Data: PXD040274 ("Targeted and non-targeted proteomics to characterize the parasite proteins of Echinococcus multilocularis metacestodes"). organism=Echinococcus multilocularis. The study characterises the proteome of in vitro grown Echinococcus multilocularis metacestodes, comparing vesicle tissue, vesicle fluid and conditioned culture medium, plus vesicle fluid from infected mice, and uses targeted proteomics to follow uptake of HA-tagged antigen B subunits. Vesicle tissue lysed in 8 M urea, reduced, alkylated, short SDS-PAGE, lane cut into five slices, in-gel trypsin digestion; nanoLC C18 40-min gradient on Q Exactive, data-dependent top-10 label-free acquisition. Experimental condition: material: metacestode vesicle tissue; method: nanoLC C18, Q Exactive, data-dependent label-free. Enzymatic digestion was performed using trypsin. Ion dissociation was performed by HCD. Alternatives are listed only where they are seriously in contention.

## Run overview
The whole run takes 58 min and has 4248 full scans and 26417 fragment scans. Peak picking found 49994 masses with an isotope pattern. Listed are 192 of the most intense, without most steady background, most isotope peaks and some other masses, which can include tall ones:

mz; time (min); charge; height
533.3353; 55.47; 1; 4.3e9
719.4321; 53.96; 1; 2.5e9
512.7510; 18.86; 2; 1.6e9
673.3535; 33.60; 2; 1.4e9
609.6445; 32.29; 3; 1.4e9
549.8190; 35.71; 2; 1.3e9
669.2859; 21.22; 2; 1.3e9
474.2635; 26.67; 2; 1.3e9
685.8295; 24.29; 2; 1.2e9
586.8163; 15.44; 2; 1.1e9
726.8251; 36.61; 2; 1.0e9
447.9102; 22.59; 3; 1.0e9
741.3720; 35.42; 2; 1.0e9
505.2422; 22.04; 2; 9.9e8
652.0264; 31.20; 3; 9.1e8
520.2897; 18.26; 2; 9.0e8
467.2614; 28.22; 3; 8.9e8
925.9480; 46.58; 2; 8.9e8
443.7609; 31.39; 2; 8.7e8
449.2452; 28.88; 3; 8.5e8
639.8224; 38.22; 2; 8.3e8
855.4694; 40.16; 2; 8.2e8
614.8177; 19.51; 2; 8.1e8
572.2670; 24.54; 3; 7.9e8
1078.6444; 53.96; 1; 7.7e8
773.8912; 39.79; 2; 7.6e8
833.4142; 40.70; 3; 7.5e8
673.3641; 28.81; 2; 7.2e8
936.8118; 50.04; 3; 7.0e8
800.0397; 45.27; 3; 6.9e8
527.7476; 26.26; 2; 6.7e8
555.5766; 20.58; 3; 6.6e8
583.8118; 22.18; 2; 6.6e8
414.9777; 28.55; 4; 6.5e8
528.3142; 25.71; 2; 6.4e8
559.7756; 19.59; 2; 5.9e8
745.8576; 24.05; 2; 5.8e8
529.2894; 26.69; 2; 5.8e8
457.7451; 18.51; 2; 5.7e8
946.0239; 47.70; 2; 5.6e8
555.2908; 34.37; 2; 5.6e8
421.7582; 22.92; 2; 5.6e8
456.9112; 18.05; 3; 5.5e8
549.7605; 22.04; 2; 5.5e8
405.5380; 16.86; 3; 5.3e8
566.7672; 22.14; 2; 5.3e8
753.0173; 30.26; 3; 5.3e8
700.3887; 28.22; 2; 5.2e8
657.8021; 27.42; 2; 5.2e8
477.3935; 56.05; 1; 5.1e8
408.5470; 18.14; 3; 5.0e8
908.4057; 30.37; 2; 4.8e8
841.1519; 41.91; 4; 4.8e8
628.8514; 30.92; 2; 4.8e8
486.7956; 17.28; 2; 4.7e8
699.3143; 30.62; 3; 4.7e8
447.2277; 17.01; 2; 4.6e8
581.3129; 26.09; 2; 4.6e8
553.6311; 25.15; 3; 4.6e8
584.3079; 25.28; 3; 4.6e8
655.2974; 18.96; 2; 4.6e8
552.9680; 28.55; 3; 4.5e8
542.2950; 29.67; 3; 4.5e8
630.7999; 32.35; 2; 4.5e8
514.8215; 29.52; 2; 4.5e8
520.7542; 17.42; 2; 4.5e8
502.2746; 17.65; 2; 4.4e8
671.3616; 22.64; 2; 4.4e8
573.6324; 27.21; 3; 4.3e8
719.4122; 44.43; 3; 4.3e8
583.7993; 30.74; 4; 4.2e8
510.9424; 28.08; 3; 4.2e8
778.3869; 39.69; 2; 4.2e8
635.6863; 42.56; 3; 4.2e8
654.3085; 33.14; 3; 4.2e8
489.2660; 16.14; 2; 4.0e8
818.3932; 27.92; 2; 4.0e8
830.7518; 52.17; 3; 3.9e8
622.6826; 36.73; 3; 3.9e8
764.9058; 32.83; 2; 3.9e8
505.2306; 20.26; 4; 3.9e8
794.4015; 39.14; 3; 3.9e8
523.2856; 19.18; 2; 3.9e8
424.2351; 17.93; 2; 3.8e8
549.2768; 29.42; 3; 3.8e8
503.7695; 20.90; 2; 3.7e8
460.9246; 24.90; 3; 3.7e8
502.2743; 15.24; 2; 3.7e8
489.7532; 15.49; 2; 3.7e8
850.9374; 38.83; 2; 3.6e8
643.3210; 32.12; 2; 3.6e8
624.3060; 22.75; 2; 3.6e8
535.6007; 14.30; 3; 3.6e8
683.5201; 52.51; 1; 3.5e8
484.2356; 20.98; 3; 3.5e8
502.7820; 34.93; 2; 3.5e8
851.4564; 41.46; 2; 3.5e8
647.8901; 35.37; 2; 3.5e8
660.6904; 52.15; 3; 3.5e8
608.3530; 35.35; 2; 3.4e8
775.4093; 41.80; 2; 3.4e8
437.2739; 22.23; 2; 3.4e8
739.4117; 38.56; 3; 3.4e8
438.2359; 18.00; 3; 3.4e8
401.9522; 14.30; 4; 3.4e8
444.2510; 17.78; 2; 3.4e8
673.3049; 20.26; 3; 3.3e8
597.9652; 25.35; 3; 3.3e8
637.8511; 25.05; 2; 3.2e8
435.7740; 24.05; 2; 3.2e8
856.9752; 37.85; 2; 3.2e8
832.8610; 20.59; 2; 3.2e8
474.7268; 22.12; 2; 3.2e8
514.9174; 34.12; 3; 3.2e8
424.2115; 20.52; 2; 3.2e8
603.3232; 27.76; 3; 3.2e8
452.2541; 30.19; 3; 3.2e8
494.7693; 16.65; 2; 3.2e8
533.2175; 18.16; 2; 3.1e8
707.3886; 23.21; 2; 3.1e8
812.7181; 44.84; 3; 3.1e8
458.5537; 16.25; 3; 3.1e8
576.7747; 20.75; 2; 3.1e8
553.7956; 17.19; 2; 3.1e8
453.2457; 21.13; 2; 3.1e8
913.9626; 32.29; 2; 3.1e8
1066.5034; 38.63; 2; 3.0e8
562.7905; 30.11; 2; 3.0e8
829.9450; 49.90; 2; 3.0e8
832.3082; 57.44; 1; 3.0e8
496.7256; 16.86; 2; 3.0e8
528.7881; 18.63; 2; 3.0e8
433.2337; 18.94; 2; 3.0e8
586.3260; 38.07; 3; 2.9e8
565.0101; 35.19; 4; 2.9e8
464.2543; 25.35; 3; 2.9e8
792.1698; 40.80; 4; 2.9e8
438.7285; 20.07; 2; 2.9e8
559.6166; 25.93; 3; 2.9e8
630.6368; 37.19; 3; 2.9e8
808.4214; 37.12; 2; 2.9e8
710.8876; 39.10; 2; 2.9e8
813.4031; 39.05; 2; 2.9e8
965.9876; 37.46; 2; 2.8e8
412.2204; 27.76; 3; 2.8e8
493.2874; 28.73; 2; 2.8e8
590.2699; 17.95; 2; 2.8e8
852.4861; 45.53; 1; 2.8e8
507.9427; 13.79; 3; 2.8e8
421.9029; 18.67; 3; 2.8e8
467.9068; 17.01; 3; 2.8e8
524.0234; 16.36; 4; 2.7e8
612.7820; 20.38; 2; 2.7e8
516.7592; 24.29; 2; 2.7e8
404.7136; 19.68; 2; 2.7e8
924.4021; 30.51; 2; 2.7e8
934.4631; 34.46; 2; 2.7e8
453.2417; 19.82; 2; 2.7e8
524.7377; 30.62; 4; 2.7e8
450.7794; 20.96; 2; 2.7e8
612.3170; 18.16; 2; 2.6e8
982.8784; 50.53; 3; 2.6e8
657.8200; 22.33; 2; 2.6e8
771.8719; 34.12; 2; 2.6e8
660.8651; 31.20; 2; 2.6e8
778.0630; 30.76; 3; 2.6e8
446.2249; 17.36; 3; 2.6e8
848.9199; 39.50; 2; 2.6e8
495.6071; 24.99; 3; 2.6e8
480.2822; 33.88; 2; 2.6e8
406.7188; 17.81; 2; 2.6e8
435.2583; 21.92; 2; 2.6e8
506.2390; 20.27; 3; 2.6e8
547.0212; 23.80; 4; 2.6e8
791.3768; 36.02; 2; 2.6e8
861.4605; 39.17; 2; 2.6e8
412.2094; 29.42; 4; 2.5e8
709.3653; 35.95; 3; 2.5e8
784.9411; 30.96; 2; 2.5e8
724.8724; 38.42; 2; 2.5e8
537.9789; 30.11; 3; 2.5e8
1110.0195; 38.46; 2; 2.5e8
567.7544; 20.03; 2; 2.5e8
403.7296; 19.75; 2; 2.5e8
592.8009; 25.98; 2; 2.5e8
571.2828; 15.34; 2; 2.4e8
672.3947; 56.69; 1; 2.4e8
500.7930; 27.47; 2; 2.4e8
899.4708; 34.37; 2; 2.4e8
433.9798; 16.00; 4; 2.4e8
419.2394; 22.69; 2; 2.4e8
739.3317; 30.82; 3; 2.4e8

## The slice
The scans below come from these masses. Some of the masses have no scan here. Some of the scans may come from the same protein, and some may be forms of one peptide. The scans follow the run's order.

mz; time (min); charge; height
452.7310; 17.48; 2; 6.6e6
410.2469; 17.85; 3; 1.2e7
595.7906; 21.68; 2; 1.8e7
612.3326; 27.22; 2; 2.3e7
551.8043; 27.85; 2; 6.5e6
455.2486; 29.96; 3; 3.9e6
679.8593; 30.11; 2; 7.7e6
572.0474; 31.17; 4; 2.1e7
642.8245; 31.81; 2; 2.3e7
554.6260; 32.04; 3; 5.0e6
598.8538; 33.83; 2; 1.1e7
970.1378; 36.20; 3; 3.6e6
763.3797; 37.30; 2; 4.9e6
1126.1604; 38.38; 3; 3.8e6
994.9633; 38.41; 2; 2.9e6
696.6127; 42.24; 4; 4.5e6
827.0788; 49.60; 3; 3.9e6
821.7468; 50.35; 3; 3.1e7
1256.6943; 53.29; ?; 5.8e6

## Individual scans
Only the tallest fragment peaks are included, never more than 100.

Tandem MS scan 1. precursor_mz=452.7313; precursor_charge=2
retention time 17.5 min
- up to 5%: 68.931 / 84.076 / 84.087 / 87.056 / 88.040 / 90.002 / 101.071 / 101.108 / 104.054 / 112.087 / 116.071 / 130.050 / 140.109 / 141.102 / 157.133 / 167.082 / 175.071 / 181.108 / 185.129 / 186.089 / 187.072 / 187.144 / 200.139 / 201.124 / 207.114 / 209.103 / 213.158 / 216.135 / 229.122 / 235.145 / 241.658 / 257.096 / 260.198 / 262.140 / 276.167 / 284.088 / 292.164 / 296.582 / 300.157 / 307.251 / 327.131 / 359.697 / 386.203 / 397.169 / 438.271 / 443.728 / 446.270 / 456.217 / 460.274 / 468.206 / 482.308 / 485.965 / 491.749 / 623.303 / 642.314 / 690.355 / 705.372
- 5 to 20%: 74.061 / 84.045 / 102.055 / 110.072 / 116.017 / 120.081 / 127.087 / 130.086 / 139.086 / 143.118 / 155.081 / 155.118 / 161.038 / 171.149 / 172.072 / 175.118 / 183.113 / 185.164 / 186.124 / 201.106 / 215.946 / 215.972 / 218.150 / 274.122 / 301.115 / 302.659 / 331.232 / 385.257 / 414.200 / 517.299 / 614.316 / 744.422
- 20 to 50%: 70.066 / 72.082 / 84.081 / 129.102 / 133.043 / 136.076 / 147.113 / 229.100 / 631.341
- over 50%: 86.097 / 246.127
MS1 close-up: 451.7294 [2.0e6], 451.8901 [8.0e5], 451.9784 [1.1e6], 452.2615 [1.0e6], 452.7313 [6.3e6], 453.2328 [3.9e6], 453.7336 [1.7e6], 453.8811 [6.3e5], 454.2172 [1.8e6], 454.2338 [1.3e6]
Possible identities:
1) C[Carbamidomethyl]LNGELAK [99%]
Peak identities:
147.113  y(1)
218.150  y(2)
331.232  y(3)
460.274  y(4)
517.299  y(5)
631.341  y(6)
744.422  y(7)
274.122  b(2)
129.102  y(1)-H2O
130.086  y(1)-NH3
200.139  y(2)-H2O
201.124  y(2)-NH3
614.316  y(6)-NH3
133.043  a(1)
246.127  a(2)
443.728  precursor-H2O²⁺
300.157  internal GEL
301.115  internal NGE
414.200  internal LNGE
84.045  imm E-H2O
84.081  imm K-NH3
86.097  imm L/I
87.056  imm N
101.108  imm K
102.055  imm E

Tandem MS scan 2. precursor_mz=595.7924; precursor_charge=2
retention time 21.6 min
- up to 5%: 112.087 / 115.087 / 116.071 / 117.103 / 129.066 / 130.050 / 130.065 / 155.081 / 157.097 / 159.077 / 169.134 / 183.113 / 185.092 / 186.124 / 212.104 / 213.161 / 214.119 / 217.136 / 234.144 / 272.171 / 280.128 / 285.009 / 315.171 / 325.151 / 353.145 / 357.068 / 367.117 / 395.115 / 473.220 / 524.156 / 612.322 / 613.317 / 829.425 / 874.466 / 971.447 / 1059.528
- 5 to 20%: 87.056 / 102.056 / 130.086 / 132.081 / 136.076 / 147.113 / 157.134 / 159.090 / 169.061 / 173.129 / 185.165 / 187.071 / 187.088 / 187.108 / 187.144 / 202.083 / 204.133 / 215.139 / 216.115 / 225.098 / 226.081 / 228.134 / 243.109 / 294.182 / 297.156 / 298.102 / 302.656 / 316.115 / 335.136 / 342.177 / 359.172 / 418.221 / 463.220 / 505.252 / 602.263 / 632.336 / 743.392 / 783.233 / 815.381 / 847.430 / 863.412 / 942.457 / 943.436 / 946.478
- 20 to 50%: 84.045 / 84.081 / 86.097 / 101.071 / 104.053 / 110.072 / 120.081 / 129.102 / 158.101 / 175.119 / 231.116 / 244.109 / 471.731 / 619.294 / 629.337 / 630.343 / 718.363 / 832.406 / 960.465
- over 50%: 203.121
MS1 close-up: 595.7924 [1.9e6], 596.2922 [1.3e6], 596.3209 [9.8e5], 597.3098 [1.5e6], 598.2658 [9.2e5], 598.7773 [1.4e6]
Possible identities:
1) MVQNVNSGWR [99%]
Peak identities:
175.119  y(1)
418.221  y(3)
505.252  y(4)
619.294  y(5)
718.363  y(6)
832.406  y(7)
960.465  y(8)
1059.528  y(9)
231.116  b(2)
359.172  b(3)
473.220  b(4)
602.263  y(5)-NH3
815.381  y(7)-NH3
942.457  y(8)-H2O
943.436  y(8)-NH3
471.731  y(8)-H2O²⁺
203.121  a(2)
342.177  internal VQN
84.045  imm Q-NH3
87.056  imm N
101.071  imm Q
104.053  imm M
112.087  imm R-NH3
159.090  imm W

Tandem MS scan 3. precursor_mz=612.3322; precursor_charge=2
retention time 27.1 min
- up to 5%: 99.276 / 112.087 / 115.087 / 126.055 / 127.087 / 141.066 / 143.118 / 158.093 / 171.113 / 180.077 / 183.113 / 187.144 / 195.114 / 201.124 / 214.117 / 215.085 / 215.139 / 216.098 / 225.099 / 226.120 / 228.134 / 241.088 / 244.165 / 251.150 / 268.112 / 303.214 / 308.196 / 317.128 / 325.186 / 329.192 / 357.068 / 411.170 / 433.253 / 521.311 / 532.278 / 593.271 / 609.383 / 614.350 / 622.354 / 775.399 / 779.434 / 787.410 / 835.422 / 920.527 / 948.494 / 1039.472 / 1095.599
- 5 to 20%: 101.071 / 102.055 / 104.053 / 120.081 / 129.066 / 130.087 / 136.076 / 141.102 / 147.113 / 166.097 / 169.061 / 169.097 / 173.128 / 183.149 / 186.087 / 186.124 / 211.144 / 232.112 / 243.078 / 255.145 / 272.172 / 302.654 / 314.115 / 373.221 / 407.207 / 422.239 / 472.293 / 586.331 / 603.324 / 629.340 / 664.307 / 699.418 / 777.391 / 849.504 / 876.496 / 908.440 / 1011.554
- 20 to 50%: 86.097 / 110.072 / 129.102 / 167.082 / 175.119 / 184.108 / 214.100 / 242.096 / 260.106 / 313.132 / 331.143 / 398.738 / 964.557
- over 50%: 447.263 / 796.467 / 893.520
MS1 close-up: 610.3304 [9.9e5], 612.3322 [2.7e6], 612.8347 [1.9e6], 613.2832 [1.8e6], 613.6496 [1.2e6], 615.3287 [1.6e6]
Possible identities:
1) QMAPPLNVTPR [99%]
Peak identities:
175.119  y(1)
272.172  y(2)
373.221  y(3)
472.293  y(4)
586.331  y(5)
699.418  y(6)
796.467  y(7)
398.738  y(7)²⁺
893.520  y(8)
447.263  y(8)²⁺
964.557  y(9)
1095.599  y(10)
260.106  b(2)
331.143  b(3)
158.093  y(1)-NH3
255.145  y(2)-NH3
779.434  y(7)-NH3
876.496  y(8)-NH3
242.096  b(2)-H2O
243.078  b(2)-NH3
313.132  b(3)-H2O
314.115  b(3)-NH3
411.170  b(4)-NH3
101.071  a(1)
232.112  a(2)
603.324  precursor-H2O²⁺
141.102  internal AP-CO
169.097  internal AP
173.128  internal VT-CO
183.113  internal VT-H2O
183.149  internal PL-CO
186.124  internal NV-CO
195.114  internal PP
201.124  internal VT
211.144  internal PL
214.117  internal NV
228.134  internal LN
308.196  internal PPL
325.186  internal PLN
422.239  internal PPLN
521.311  internal PPLNV
622.354  internal PPLNVT
86.097  imm L/I
104.053  imm M
112.087  imm R-NH3

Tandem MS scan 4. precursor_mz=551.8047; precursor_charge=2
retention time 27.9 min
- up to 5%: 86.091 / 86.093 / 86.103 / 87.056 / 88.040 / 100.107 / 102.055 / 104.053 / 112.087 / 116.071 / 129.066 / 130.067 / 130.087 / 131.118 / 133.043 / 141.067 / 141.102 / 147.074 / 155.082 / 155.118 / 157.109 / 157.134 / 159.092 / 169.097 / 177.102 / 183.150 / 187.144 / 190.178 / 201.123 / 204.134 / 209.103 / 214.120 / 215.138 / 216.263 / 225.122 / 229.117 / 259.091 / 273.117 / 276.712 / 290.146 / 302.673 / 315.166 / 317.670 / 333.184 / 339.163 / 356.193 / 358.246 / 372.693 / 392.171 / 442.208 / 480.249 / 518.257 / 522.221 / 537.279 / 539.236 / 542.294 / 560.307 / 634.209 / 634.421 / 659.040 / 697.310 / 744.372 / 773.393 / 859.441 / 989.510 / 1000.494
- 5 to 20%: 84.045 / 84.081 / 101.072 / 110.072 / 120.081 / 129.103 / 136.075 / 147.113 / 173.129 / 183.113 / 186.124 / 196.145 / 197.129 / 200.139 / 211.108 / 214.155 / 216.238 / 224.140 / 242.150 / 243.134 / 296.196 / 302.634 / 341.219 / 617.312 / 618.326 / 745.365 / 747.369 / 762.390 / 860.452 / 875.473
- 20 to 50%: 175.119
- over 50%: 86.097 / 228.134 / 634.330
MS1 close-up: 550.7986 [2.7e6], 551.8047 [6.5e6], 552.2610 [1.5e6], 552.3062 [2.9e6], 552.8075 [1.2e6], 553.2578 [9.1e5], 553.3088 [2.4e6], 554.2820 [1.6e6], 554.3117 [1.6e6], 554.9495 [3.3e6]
Possible identities:
1) LNLQPGFGTR [99%]
Peak identities:
175.119  y(1)
333.184  y(3)
537.279  y(5)
634.330  y(6)
317.670  y(6)²⁺
762.390  y(7)
875.473  y(8)
989.510  y(9)
228.134  b(2)
341.219  b(3)
157.109  y(1)-H2O
744.372  y(7)-H2O
745.365  y(7)-NH3
372.693  y(7)-H2O²⁺
211.108  b(2)-NH3
200.139  a(2)
155.082  internal PG
214.155  internal LQ-CO
242.150  internal LQ
356.193  internal NLQ
84.045  imm Q-NH3
86.097  imm L/I
87.056  imm N
101.072  imm Q
112.087  imm R-NH3
120.081  imm F

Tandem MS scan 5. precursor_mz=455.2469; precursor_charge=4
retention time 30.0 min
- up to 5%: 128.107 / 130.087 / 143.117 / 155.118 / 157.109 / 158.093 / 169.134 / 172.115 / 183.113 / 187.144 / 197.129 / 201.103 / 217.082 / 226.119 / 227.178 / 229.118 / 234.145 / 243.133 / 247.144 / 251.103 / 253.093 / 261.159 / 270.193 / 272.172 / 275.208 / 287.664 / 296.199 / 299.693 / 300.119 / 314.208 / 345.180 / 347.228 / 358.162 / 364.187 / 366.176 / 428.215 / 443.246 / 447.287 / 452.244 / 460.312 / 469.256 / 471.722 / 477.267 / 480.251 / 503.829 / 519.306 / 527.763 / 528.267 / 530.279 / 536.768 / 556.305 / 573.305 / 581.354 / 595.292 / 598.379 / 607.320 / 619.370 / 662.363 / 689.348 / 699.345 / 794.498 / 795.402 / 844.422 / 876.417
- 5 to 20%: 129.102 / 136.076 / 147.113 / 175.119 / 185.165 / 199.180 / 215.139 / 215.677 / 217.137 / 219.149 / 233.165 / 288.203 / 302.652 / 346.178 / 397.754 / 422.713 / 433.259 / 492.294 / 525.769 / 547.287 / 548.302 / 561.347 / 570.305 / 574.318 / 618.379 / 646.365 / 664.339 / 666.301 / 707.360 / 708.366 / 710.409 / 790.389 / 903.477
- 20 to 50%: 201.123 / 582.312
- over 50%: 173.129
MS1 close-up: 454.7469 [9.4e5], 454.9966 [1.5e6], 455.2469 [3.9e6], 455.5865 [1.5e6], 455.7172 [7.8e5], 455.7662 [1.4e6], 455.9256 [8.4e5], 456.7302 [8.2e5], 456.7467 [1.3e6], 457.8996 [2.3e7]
Possible identities:
1) RLYNVVIDHHTFFR at M+1 [99%]
Peak identities:
175.119  y(1)
469.256  y(3)
570.305  y(4)
707.360  y(5)
844.422  y(6)
422.713  y(6)²⁺
536.768  y(8)²⁺
270.193  b(2)
433.259  b(3)
646.365  b(5)
157.109  y(1)-H2O
158.093  y(1)-NH3
689.348  y(5)-H2O
345.180  y(5)-H2O²⁺
471.722  y(7)-NH3²⁺
527.763  y(8)-H2O²⁺
530.279  b(4)-NH3
547.287  b(9)-NH3²⁺
136.076  imm Y
528.267  y(8)-H2O²⁺+i
708.366  y(5)+i

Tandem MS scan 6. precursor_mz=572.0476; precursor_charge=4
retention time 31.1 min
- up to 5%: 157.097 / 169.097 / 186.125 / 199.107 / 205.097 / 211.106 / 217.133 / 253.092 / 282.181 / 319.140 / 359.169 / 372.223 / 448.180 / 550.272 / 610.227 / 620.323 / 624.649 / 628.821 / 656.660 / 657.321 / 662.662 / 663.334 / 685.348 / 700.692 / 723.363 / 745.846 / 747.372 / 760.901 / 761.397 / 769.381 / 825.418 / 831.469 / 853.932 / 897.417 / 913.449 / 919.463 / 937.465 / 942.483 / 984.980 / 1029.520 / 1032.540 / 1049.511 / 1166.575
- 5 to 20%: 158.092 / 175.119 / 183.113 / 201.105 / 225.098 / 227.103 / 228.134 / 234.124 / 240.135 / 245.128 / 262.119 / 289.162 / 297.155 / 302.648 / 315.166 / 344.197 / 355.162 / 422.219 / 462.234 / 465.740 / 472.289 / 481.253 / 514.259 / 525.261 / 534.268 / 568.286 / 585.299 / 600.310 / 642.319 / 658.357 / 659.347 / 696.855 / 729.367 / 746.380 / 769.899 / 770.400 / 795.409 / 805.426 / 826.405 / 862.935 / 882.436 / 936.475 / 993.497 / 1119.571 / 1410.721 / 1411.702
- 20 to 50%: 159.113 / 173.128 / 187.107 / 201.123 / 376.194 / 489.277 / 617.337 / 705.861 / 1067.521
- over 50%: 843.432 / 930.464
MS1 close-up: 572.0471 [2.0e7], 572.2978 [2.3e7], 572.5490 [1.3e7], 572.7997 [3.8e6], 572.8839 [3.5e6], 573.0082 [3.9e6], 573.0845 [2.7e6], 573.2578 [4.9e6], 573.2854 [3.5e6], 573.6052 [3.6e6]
Possible identities:
1) VSLNFGEKPFVHSPEQISGGR [99%]
Peak identities:
175.119  y(1)
289.162  y(3)
376.194  y(4)
489.277  y(5)
617.337  y(6)
746.380  y(7)
843.432  y(8)
422.219  y(8)²⁺
930.464  y(9)
465.740  y(9)²⁺
1067.521  y(10)
534.268  y(10)²⁺
1166.575  y(11)
1410.721  y(13)
705.861  y(13)²⁺
769.899  y(14)²⁺
862.935  y(16)²⁺
936.475  y(17)²⁺
624.649  y(17)³⁺
993.497  y(18)²⁺
662.662  y(18)³⁺
729.367  y(20)³⁺
187.107  b(2)
747.372  b(7)
1119.571  b(10)
770.400  b(14)²⁺
685.348  b(19)³⁺
158.092  y(1)-NH3
359.169  y(4)-NH3
825.418  y(8)-H2O
826.405  y(8)-NH3
913.449  y(9)-NH3
1049.511  y(10)-H2O
525.261  y(10)-H2O²⁺
696.855  y(13)-H2O²⁺
760.901  y(14)-H2O²⁺
853.932  y(16)-H2O²⁺
984.980  y(18)-NH3²⁺
169.097  b(2)-H2O
282.181  b(3)-H2O
600.310  b(6)-H2O
761.397  b(14)-H2O²⁺
159.113  a(2)
173.128  internal SL-CO
183.113  internal SL-H2O
199.107  internal PE-CO
201.123  internal SL
205.097  internal FG
217.133  internal PF-CO
225.098  internal HS
227.103  internal PE
228.134  internal LN
234.124  internal NF-CO
245.128  internal PF
262.119  internal NF
297.155  internal SLN-H2O
315.166  internal SLN
319.140  internal NFG
344.197  internal PFV
355.162  internal PEQ
448.180  internal NFGE
462.234  internal SLNF
472.289  internal KPFV
481.253  internal PFVH
568.286  internal PFVHS

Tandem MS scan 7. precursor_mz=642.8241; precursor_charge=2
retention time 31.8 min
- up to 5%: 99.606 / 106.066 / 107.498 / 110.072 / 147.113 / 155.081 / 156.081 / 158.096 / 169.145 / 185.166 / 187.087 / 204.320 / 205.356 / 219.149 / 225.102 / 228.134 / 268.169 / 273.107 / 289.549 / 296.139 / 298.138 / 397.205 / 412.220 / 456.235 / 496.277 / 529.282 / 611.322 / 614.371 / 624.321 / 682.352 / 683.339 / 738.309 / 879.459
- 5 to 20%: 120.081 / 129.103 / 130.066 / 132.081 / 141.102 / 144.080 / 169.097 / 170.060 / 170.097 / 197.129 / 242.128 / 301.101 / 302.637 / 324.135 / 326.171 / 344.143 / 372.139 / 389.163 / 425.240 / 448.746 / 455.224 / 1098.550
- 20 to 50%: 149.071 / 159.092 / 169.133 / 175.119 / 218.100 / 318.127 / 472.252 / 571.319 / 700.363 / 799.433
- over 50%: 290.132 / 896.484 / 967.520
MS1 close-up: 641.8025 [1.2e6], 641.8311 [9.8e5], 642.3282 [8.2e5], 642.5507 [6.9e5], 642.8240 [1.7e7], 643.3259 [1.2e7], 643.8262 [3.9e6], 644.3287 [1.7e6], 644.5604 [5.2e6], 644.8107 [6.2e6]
Possible identities:
1) WMAPVEVPAER [99%]
Peak identities:
175.119  y(1)
472.252  y(4)
571.319  y(5)
700.363  y(6)
799.433  y(7)
896.484  y(8)
448.746  y(8)²⁺
967.520  y(9)
318.127  b(2)
389.163  b(3)
455.224  y(4)-NH3
682.352  y(6)-H2O
683.339  y(6)-NH3
879.459  y(8)-NH3
290.132  a(2)
141.102  internal AP-CO
169.097  internal AP
169.133  internal PV-CO
197.129  internal PV
298.138  internal PAE
326.171  internal PVE
397.205  internal APVE
425.240  internal PVEV
159.092  imm W

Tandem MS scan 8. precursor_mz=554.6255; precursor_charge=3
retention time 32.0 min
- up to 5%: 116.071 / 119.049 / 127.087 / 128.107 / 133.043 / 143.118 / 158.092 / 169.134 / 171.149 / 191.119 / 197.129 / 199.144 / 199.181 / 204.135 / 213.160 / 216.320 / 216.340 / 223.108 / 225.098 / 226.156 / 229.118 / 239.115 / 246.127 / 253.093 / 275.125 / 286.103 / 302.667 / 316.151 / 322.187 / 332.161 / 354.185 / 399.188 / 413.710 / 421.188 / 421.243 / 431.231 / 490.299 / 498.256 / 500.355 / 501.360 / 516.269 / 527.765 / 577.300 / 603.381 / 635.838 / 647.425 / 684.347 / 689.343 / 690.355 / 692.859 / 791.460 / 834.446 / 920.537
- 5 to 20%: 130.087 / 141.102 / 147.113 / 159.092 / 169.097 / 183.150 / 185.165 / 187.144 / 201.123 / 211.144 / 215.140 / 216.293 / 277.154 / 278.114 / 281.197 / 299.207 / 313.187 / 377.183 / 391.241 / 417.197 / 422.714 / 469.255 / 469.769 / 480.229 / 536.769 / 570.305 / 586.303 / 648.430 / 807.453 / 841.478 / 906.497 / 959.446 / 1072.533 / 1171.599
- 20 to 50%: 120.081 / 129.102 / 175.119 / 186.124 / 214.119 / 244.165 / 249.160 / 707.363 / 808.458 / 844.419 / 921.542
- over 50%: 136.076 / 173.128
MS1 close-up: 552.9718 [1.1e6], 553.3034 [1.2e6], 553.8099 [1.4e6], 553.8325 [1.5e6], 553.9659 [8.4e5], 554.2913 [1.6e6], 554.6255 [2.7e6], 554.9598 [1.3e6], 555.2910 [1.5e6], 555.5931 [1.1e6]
Possible identities:
1) LYNVVIDHHTFFR at M+1 [99%]
Peak identities:
175.119  y(1)
322.187  y(2)
469.255  y(3)
570.305  y(4)
707.363  y(5)
354.185  y(5)²⁺
844.419  y(6)
422.714  y(6)²⁺
959.446  y(7)
480.229  y(7)²⁺
1072.533  y(8)
536.769  y(8)²⁺
1171.599  y(9)
586.303  y(9)²⁺
635.838  y(10)²⁺
692.859  y(11)²⁺
277.154  b(2)
158.092  y(1)-NH3
413.710  y(6)-H2O²⁺
527.765  y(8)-H2O²⁺
577.300  y(9)-H2O²⁺
684.347  y(11)-NH3²⁺
249.160  a(2)
313.187  internal NVV
377.183  internal YNV
120.081  imm F
136.076  imm Y

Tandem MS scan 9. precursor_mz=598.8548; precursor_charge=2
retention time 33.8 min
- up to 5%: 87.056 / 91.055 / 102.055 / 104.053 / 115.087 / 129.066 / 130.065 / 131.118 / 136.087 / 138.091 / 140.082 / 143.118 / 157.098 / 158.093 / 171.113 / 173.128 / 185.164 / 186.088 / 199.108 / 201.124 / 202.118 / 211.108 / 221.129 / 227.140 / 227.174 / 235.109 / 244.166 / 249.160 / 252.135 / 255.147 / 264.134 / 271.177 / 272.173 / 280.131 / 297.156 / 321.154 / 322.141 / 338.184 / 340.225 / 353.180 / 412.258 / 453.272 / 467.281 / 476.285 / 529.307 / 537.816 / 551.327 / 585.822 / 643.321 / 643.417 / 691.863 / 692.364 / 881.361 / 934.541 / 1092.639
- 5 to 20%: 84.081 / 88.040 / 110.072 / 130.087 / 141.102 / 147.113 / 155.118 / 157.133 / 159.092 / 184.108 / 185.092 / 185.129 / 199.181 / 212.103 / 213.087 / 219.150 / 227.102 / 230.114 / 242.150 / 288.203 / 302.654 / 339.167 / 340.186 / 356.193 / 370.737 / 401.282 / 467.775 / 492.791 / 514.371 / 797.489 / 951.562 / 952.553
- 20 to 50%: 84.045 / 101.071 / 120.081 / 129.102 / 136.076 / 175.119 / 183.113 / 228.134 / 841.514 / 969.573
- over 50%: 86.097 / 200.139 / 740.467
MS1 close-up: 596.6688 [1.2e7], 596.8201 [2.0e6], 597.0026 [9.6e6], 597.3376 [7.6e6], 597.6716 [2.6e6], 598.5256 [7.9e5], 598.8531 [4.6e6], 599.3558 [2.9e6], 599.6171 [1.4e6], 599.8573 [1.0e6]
Possible identities:
1) NLQTPELLIR [99%]
Peak identities:
175.119  y(1)
288.203  y(2)
514.371  y(4)
643.417  y(5)
740.467  y(6)
370.737  y(6)²⁺
841.514  y(7)
969.573  y(8)
228.134  b(2)
356.193  b(3)
158.093  y(1)-NH3
271.177  y(2)-NH3
412.258  y(7)-H2O²⁺
951.562  y(8)-H2O
952.553  y(8)-NH3
476.285  y(8)-H2O²⁺
211.108  b(2)-NH3
338.184  b(3)-H2O
339.167  b(3)-NH3
87.056  a(1)
200.139  a(2)
171.113  internal TP-CO
199.108  internal TP
199.181  internal LL-CO
202.118  internal QT-CO
212.103  internal QT-H2O
227.102  internal PE
227.174  internal LL
230.114  internal QT
242.150  internal LQ
340.186  internal PEL
453.272  internal PELL
84.045  imm E-H2O
86.097  imm L/I
101.071  imm Q
102.055  imm E

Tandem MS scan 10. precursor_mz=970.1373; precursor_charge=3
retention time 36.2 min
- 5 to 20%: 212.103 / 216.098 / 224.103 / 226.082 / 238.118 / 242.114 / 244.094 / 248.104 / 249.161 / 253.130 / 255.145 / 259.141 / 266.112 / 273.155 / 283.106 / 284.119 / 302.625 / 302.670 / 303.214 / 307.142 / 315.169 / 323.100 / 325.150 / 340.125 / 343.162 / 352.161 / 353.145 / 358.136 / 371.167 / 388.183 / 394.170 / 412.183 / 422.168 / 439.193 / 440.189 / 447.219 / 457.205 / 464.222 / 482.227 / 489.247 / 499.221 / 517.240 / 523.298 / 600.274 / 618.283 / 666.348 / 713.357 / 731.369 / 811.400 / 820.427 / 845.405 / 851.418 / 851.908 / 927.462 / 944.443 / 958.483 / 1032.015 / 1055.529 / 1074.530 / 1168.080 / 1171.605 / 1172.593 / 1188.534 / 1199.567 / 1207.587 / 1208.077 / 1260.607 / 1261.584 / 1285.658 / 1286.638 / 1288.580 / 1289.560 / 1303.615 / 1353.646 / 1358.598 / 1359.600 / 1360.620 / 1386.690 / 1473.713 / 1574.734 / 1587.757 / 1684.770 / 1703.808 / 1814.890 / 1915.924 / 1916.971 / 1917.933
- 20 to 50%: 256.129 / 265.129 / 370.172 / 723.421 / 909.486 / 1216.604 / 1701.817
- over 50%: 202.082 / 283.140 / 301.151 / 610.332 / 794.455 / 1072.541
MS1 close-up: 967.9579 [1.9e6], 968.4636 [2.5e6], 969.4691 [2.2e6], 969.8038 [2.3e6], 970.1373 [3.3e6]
Possible identities:
1) NSVSSPGSQFTINNSTNVYDAISGYRK at M+2 [99%]
Peak identities:
303.214  y(2)
523.298  y(4)
610.332  y(5)
723.421  y(6)
794.455  y(7)
909.486  y(8)
1072.541  y(9)
1171.605  y(10)
1285.658  y(11)
1386.690  y(12)
1473.713  y(13)
1587.757  y(14)
1701.817  y(15)
851.418  y(15)²⁺
1814.890  y(16)
1915.924  y(17)
958.483  y(17)²⁺
1032.015  y(18)²⁺
1168.080  y(21)²⁺
1216.604  y(22)²⁺
1303.615  y(24)²⁺
202.082  b(2)
301.151  b(3)
388.183  b(4)
1055.529  y(9)-NH3
1684.770  y(15)-NH3
1207.587  y(22)-H2O²⁺
1208.077  y(22)-NH3²⁺
283.140  b(3)-H2O
284.119  b(3)-NH3
370.172  b(4)-H2O
457.205  b(5)-H2O
1188.534  b(12)-NH3
273.155  a(3)
216.098  internal SQ
224.103  internal SPG-H2O
242.114  internal SPG
315.169  internal TNV
464.222  internal SGYR
517.240  internal PGSQF

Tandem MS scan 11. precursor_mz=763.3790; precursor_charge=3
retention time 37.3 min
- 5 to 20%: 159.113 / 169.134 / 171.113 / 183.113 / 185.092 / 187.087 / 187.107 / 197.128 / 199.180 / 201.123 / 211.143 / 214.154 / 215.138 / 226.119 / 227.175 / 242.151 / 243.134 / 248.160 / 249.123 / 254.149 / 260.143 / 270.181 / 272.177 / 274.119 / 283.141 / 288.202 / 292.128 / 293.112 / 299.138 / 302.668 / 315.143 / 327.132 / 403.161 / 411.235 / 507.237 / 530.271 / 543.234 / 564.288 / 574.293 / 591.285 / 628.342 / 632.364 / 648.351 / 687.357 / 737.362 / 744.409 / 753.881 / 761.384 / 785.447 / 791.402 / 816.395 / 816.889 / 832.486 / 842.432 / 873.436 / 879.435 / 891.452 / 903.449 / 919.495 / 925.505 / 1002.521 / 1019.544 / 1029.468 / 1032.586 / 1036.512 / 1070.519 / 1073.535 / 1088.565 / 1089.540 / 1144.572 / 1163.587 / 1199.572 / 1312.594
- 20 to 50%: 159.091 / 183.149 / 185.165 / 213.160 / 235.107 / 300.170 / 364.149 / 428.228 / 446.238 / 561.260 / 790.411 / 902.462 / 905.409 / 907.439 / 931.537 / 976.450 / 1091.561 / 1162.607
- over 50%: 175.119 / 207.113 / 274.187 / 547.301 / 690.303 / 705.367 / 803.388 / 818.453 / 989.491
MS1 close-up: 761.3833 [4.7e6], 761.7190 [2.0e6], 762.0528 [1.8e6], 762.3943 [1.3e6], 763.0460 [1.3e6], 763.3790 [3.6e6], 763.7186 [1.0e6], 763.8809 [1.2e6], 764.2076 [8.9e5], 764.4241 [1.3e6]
Possible identities:
1) GIKGPGAYYYEVSVLEDGDVR at M+1 [99%]
Peak identities:
175.119  y(1)
274.187  y(2)
446.238  y(4)
561.260  y(5)
690.303  y(6)
803.388  y(7)
902.462  y(8)
989.491  y(9)
1088.565  y(10)
171.113  b(2)
744.409  b(8)
1070.519  b(10)
1199.572  b(11)
428.228  y(4)-H2O
591.285  b(11)-H2O²⁺
790.411  b(15)-H2O²⁺
226.119  internal PGA
283.141  internal GPGA
292.128  internal GAY

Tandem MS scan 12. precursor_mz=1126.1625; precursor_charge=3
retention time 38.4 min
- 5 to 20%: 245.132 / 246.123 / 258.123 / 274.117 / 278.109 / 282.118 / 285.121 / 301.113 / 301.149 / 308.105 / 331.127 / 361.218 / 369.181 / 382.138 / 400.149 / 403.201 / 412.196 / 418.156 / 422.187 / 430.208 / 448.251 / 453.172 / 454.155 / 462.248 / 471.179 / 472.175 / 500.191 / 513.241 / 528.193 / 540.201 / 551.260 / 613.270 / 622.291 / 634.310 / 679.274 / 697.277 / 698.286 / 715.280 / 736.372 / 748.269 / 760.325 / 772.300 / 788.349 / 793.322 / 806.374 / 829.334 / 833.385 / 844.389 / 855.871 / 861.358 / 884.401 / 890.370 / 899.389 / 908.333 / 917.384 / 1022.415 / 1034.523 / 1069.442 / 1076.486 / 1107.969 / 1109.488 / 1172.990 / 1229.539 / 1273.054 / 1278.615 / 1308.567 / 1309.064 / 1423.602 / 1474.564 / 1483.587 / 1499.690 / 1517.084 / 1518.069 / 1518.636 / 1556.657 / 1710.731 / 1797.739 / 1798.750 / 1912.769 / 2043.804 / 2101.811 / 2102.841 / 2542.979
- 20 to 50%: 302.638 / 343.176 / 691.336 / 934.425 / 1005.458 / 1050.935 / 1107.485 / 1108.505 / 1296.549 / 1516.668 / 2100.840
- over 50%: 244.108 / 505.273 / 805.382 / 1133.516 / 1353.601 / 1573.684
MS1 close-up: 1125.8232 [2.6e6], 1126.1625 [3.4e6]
Possible identities:
1) VGWSTNDASLMLGMDSHGYGYGAAENGEGSSVR at M+1 [98%]
Peak identities:
361.218  y(3)
448.251  y(4)
505.273  y(5)
634.310  y(6)
691.336  y(7)
805.382  y(8)
403.201  y(8)²⁺
934.425  y(9)
1005.458  y(10)
1076.486  y(11)
1133.516  y(12)
1353.601  y(14)
1516.668  y(15)
1573.684  y(16)
1710.731  y(17)
855.871  y(17)²⁺
899.389  y(18)²⁺
1912.769  y(19)
1022.415  y(20)²⁺
2100.840  y(21)
1050.935  y(21)²⁺
1107.485  y(22)²⁺
1172.990  y(23)²⁺
1229.539  y(24)²⁺
1273.054  y(25)²⁺
1308.567  y(26)²⁺
343.176  b(3)
430.208  b(4)
760.325  b(7)
788.349  y(8)-NH3
917.384  y(9)-NH3
1556.657  y(16)-NH3
890.370  y(18)-H2O²⁺
412.196  b(4)-H2O
513.241  b(5)-H2O
244.108  internal GW
245.132  internal LM
246.123  internal WS-CO
274.117  internal WS
282.118  internal SHG
301.113  internal NDA
418.156  internal STND
1309.064  y(26)²⁺+i

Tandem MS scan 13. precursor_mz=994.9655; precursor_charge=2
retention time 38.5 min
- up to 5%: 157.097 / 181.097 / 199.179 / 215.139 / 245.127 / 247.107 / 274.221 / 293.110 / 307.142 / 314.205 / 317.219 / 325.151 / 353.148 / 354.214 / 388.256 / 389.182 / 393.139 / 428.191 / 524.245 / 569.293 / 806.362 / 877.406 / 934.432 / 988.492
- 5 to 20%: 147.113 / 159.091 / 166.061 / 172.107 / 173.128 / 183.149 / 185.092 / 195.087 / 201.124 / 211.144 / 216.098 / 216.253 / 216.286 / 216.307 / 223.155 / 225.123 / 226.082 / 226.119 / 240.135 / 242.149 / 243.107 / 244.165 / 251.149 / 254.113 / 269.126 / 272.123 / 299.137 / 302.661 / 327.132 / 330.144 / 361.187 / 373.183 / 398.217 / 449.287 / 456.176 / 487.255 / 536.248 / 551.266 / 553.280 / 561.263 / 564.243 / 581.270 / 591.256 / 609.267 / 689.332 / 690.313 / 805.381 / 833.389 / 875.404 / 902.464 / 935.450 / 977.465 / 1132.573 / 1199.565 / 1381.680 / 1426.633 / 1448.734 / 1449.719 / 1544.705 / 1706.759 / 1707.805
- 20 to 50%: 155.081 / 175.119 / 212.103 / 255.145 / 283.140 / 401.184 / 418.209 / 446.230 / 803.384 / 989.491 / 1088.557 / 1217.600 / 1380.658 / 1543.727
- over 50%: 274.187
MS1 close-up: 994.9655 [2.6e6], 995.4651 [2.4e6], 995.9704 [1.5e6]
Possible identities:
1) GPGAYYYEVSVLEDGDVR [99%]
Peak identities:
175.119  y(1)
274.187  y(2)
561.263  y(5)
803.384  y(7)
902.464  y(8)
989.491  y(9)
1088.557  y(10)
1217.600  y(11)
1380.658  y(12)
1543.727  y(13)
155.081  b(2)
212.103  b(3)
283.140  b(4)
609.267  b(6)
428.191  b(5)-H2O
591.256  b(6)-H2O
255.145  a(4)
581.270  a(6)
226.119  internal PGA
272.123  internal GDV
299.137  internal YY-CO
327.132  internal YY
389.182  internal PGAY
456.176  internal YYE

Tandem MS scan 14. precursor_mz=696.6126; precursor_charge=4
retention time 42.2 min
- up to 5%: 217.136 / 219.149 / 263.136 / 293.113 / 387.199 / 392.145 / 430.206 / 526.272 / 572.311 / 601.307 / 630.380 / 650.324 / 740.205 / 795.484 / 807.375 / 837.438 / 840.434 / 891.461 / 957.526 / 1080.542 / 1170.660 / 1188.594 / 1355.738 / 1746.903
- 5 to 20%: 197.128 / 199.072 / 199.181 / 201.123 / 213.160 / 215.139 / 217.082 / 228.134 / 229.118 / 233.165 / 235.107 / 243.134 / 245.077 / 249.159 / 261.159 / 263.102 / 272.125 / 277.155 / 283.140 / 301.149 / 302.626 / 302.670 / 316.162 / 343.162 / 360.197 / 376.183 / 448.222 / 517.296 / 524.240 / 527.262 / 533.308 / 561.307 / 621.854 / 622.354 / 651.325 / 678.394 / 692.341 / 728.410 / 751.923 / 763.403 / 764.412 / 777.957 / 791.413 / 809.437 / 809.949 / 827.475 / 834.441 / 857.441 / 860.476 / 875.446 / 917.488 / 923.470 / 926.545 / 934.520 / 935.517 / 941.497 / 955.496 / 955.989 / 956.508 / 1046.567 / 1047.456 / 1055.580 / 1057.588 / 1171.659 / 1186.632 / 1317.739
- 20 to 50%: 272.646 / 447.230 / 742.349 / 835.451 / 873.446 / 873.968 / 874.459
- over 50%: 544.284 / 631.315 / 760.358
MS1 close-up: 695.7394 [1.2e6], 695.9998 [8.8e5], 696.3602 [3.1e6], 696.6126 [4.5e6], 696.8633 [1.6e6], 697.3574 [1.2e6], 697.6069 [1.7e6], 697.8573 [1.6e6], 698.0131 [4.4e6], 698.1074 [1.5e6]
Possible identities:
1) GKDFIMVVRPVIFDEYIESPSGGAR at M+1 [99%]
Peak identities:
360.197  y(4)
447.230  y(5)
544.284  y(6)
272.646  y(6)²⁺
631.315  y(7)
316.162  y(7)²⁺
760.358  y(8)
873.446  y(9)
301.149  b(3)
448.222  b(4)
561.307  b(5)
692.341  b(6)
791.413  b(7)
1046.567  b(9)
572.311  b(10)²⁺
621.854  b(11)²⁺
678.394  b(12)²⁺
751.923  b(13)²⁺
809.437  b(14)²⁺
1746.903  b(15)
873.968  b(15)²⁺
955.496  b(16)²⁺
526.272  y(6)-H2O
527.262  y(6)-NH3
742.349  y(8)-H2O
283.140  b(3)-H2O
430.206  b(4)-H2O
387.199  b(7)-H2O²⁺
533.308  a(5)
197.128  internal PV
199.072  internal ES-H2O
213.160  internal VI
215.139  internal IE-CO
217.082  internal ES
233.165  internal FI-CO
235.107  internal DF-CO
243.134  internal IE
245.077  internal DE
249.159  internal YI-CO
261.159  internal FI
263.102  internal DF
272.125  internal SPS
277.155  internal YI
293.113  internal EY
392.145  internal FDE
622.354  b(11)²⁺+i
955.989  b(16)²⁺+i

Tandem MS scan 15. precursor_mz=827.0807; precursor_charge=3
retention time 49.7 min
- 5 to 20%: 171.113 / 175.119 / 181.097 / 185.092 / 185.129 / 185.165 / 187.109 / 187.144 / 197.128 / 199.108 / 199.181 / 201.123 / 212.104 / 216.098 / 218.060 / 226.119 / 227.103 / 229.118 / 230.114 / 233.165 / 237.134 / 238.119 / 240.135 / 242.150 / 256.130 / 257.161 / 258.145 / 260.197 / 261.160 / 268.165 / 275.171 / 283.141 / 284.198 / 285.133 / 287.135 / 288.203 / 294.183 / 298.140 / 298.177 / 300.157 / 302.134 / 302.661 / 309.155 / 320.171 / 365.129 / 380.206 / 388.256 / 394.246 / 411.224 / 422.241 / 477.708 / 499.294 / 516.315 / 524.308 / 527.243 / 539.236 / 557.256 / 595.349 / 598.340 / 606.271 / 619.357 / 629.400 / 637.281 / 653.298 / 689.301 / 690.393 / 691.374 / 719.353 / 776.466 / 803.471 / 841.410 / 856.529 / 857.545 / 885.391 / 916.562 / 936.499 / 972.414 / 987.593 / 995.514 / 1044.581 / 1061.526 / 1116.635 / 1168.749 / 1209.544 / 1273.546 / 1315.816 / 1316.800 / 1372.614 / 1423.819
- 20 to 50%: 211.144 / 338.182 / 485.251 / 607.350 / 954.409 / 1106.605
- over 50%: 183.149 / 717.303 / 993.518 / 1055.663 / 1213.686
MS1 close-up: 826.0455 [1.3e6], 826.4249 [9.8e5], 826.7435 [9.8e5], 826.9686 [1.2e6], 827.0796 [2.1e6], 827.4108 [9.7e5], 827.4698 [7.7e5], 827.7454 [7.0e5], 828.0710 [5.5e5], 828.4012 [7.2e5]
Possible identities:
1) VHEM[Oxidation]GFPASVSDVIGC[Carbamidomethyl]FLQLQK at M+1 [99%]
Peak identities:
275.171  y(2)
388.256  y(3)
516.315  y(4)
629.400  y(5)
776.466  y(6)
936.499  y(7)
993.518  y(8)
1106.605  y(9)
237.134  b(2)
717.303  b(6)
885.391  b(8)
972.414  b(9)
1273.546  b(12)
637.281  b(12)²⁺
1372.614  b(13)
257.161  y(2)-H2O
258.145  y(2)-NH3
499.294  y(4)-NH3
954.409  b(9)-H2O
477.708  b(9)-H2O²⁺
527.243  b(10)-H2O²⁺
338.182  a(3)
238.119  internal PAS-H2O
256.130  internal PAS
302.134  internal VSD
365.129  internal GC[Carbamidomethyl]F
557.256  internal PASVSD

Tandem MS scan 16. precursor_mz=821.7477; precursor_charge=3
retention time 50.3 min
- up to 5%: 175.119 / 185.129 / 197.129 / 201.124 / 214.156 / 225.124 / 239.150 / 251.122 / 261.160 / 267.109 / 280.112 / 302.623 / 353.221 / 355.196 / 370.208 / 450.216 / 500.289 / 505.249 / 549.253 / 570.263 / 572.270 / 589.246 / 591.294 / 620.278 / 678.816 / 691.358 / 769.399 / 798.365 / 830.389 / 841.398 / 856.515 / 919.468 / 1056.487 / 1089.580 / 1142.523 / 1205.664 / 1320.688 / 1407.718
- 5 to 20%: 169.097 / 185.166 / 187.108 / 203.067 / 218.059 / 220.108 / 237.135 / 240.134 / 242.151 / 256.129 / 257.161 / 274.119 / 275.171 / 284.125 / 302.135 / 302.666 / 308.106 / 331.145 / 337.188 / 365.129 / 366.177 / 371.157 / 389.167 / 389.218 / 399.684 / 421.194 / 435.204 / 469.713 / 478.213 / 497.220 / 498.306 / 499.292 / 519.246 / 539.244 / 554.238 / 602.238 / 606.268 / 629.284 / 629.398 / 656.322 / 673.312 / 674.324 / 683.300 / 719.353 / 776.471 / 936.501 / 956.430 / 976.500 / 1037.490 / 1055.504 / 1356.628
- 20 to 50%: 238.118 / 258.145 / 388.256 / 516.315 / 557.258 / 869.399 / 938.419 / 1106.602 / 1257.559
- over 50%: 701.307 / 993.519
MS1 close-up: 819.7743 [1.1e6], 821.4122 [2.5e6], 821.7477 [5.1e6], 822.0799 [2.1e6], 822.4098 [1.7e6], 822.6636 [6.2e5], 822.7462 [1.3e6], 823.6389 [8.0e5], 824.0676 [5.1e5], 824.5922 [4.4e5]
Possible identities:
1) VHEMGFPASVSDVIGC[Carbamidomethyl]FLQLQK at M+1 [99%]
Peak identities:
275.171  y(2)
388.256  y(3)
516.315  y(4)
629.398  y(5)
776.471  y(6)
936.501  y(7)
993.519  y(8)
1106.602  y(9)
1205.664  y(10)
1320.688  y(11)
1407.718  y(12)
237.135  b(2)
366.177  b(3)
497.220  b(4)
554.238  b(5)
701.307  b(6)
798.365  b(7)
399.684  b(7)²⁺
869.399  b(8)
435.204  b(8)²⁺
956.430  b(9)
1055.504  b(10)
1142.523  b(11)
1257.559  b(12)
629.284  b(12)²⁺
1356.628  b(13)
678.816  b(13)²⁺
257.161  y(2)-H2O
258.145  y(2)-NH3
498.306  y(4)-H2O
499.292  y(4)-NH3
919.468  y(7)-NH3
976.500  y(8)-NH3
1089.580  y(9)-NH3
683.300  b(6)-H2O
938.419  b(9)-H2O
469.713  b(9)-H2O²⁺
1037.490  b(10)-H2O
519.246  b(10)-H2O²⁺
620.278  b(12)-H2O²⁺
673.312  a(6)
841.398  a(8)
169.097  internal PA
187.108  internal SV
203.067  internal SD
214.156  internal LQ-CO
218.059  internal GC[Carbamidomethyl]
238.118  internal PAS-H2O
242.151  internal LQ
256.129  internal PAS
261.160  internal FL
267.109  internal HE
280.112  internal C[Carbamidomethyl]F-CO
284.125  internal VSD-H2O
302.135  internal VSD
308.106  internal C[Carbamidomethyl]F
331.145  internal IGC[Carbamidomethyl]
355.196  internal PASV
365.129  internal GC[Carbamidomethyl]F
370.208  internal QLQ
389.167  internal SVSD
389.218  internal FLQ
421.194  internal C[Carbamidomethyl]FL
478.213  internal IGC[Carbamidomethyl]F
549.253  internal C[Carbamidomethyl]FLQ
557.258  internal PASVSD

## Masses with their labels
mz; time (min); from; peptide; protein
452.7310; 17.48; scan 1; C[Carbamidomethyl]LNGELAK; SPRY domain containing protein (A0A068XYB7)
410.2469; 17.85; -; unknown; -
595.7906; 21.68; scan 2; MVQNVNSGWR; SPRY domain containing protein (A0A068XYB7)
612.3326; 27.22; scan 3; QMAPPLNVTPR; SPRY domain containing protein (A0A068XYB7)
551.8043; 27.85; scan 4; LNLQPGFGTR; SPRY domain containing protein (A0A068XYB7)
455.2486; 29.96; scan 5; RLYNVVIDHHTFFR at M+1; SPRY domain containing protein (A0A068XYB7)
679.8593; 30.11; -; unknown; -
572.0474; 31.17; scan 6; VSLNFGEKPFVHSPEQISGGR; SPRY domain containing protein (A0A068XYB7)
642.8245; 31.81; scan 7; WMAPVEVPAER; SPRY domain containing protein (A0A068XYB7)
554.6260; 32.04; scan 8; LYNVVIDHHTFFR at M+1; SPRY domain containing protein (A0A068XYB7)
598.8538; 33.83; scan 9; NLQTPELLIR; SPRY domain containing protein (A0A068XYB7)
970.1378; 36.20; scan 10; NSVSSPGSQFTINNSTNVYDAISGYRK at M+2; SPRY domain containing protein (A0A068XYB7)
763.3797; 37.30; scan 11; GIKGPGAYYYEVSVLEDGDVR at M+1; SPRY domain containing protein (A0A068XYB7)
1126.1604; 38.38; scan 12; VGWSTNDASLMLGMDSHGYGYGAAENGEGSSVR at M+1; SPRY domain containing protein (A0A068XYB7)
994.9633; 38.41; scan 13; GPGAYYYEVSVLEDGDVR; SPRY domain containing protein (A0A068XYB7)
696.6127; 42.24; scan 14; GKDFIMVVRPVIFDEYIESPSGGAR at M+1; SPRY domain containing protein (A0A068XYB7)
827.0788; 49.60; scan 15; VHEM[Oxidation]GFPASVSDVIGC[Carbamidomethyl]FLQLQK at M+1; SPRY domain containing protein (A0A068XYB7)
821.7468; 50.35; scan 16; VHEMGFPASVSDVIGC[Carbamidomethyl]FLQLQK at M+1; SPRY domain containing protein (A0A068XYB7)
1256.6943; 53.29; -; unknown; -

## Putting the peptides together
- Scans 1, 2, 3, 4, 5, 6, 7, 8, 9, 10, 11, 12, 13, 14, 15 and 16: 15 peptides of SPRY domain containing protein (EmuJ_000446700, A0A068XYB7). These scans cover residues 42-68, 231-240, 318-342, 390-411, 421-430, 564-574, 621-674, 687-708, 759-779 and 782-802 of its 1223 residues.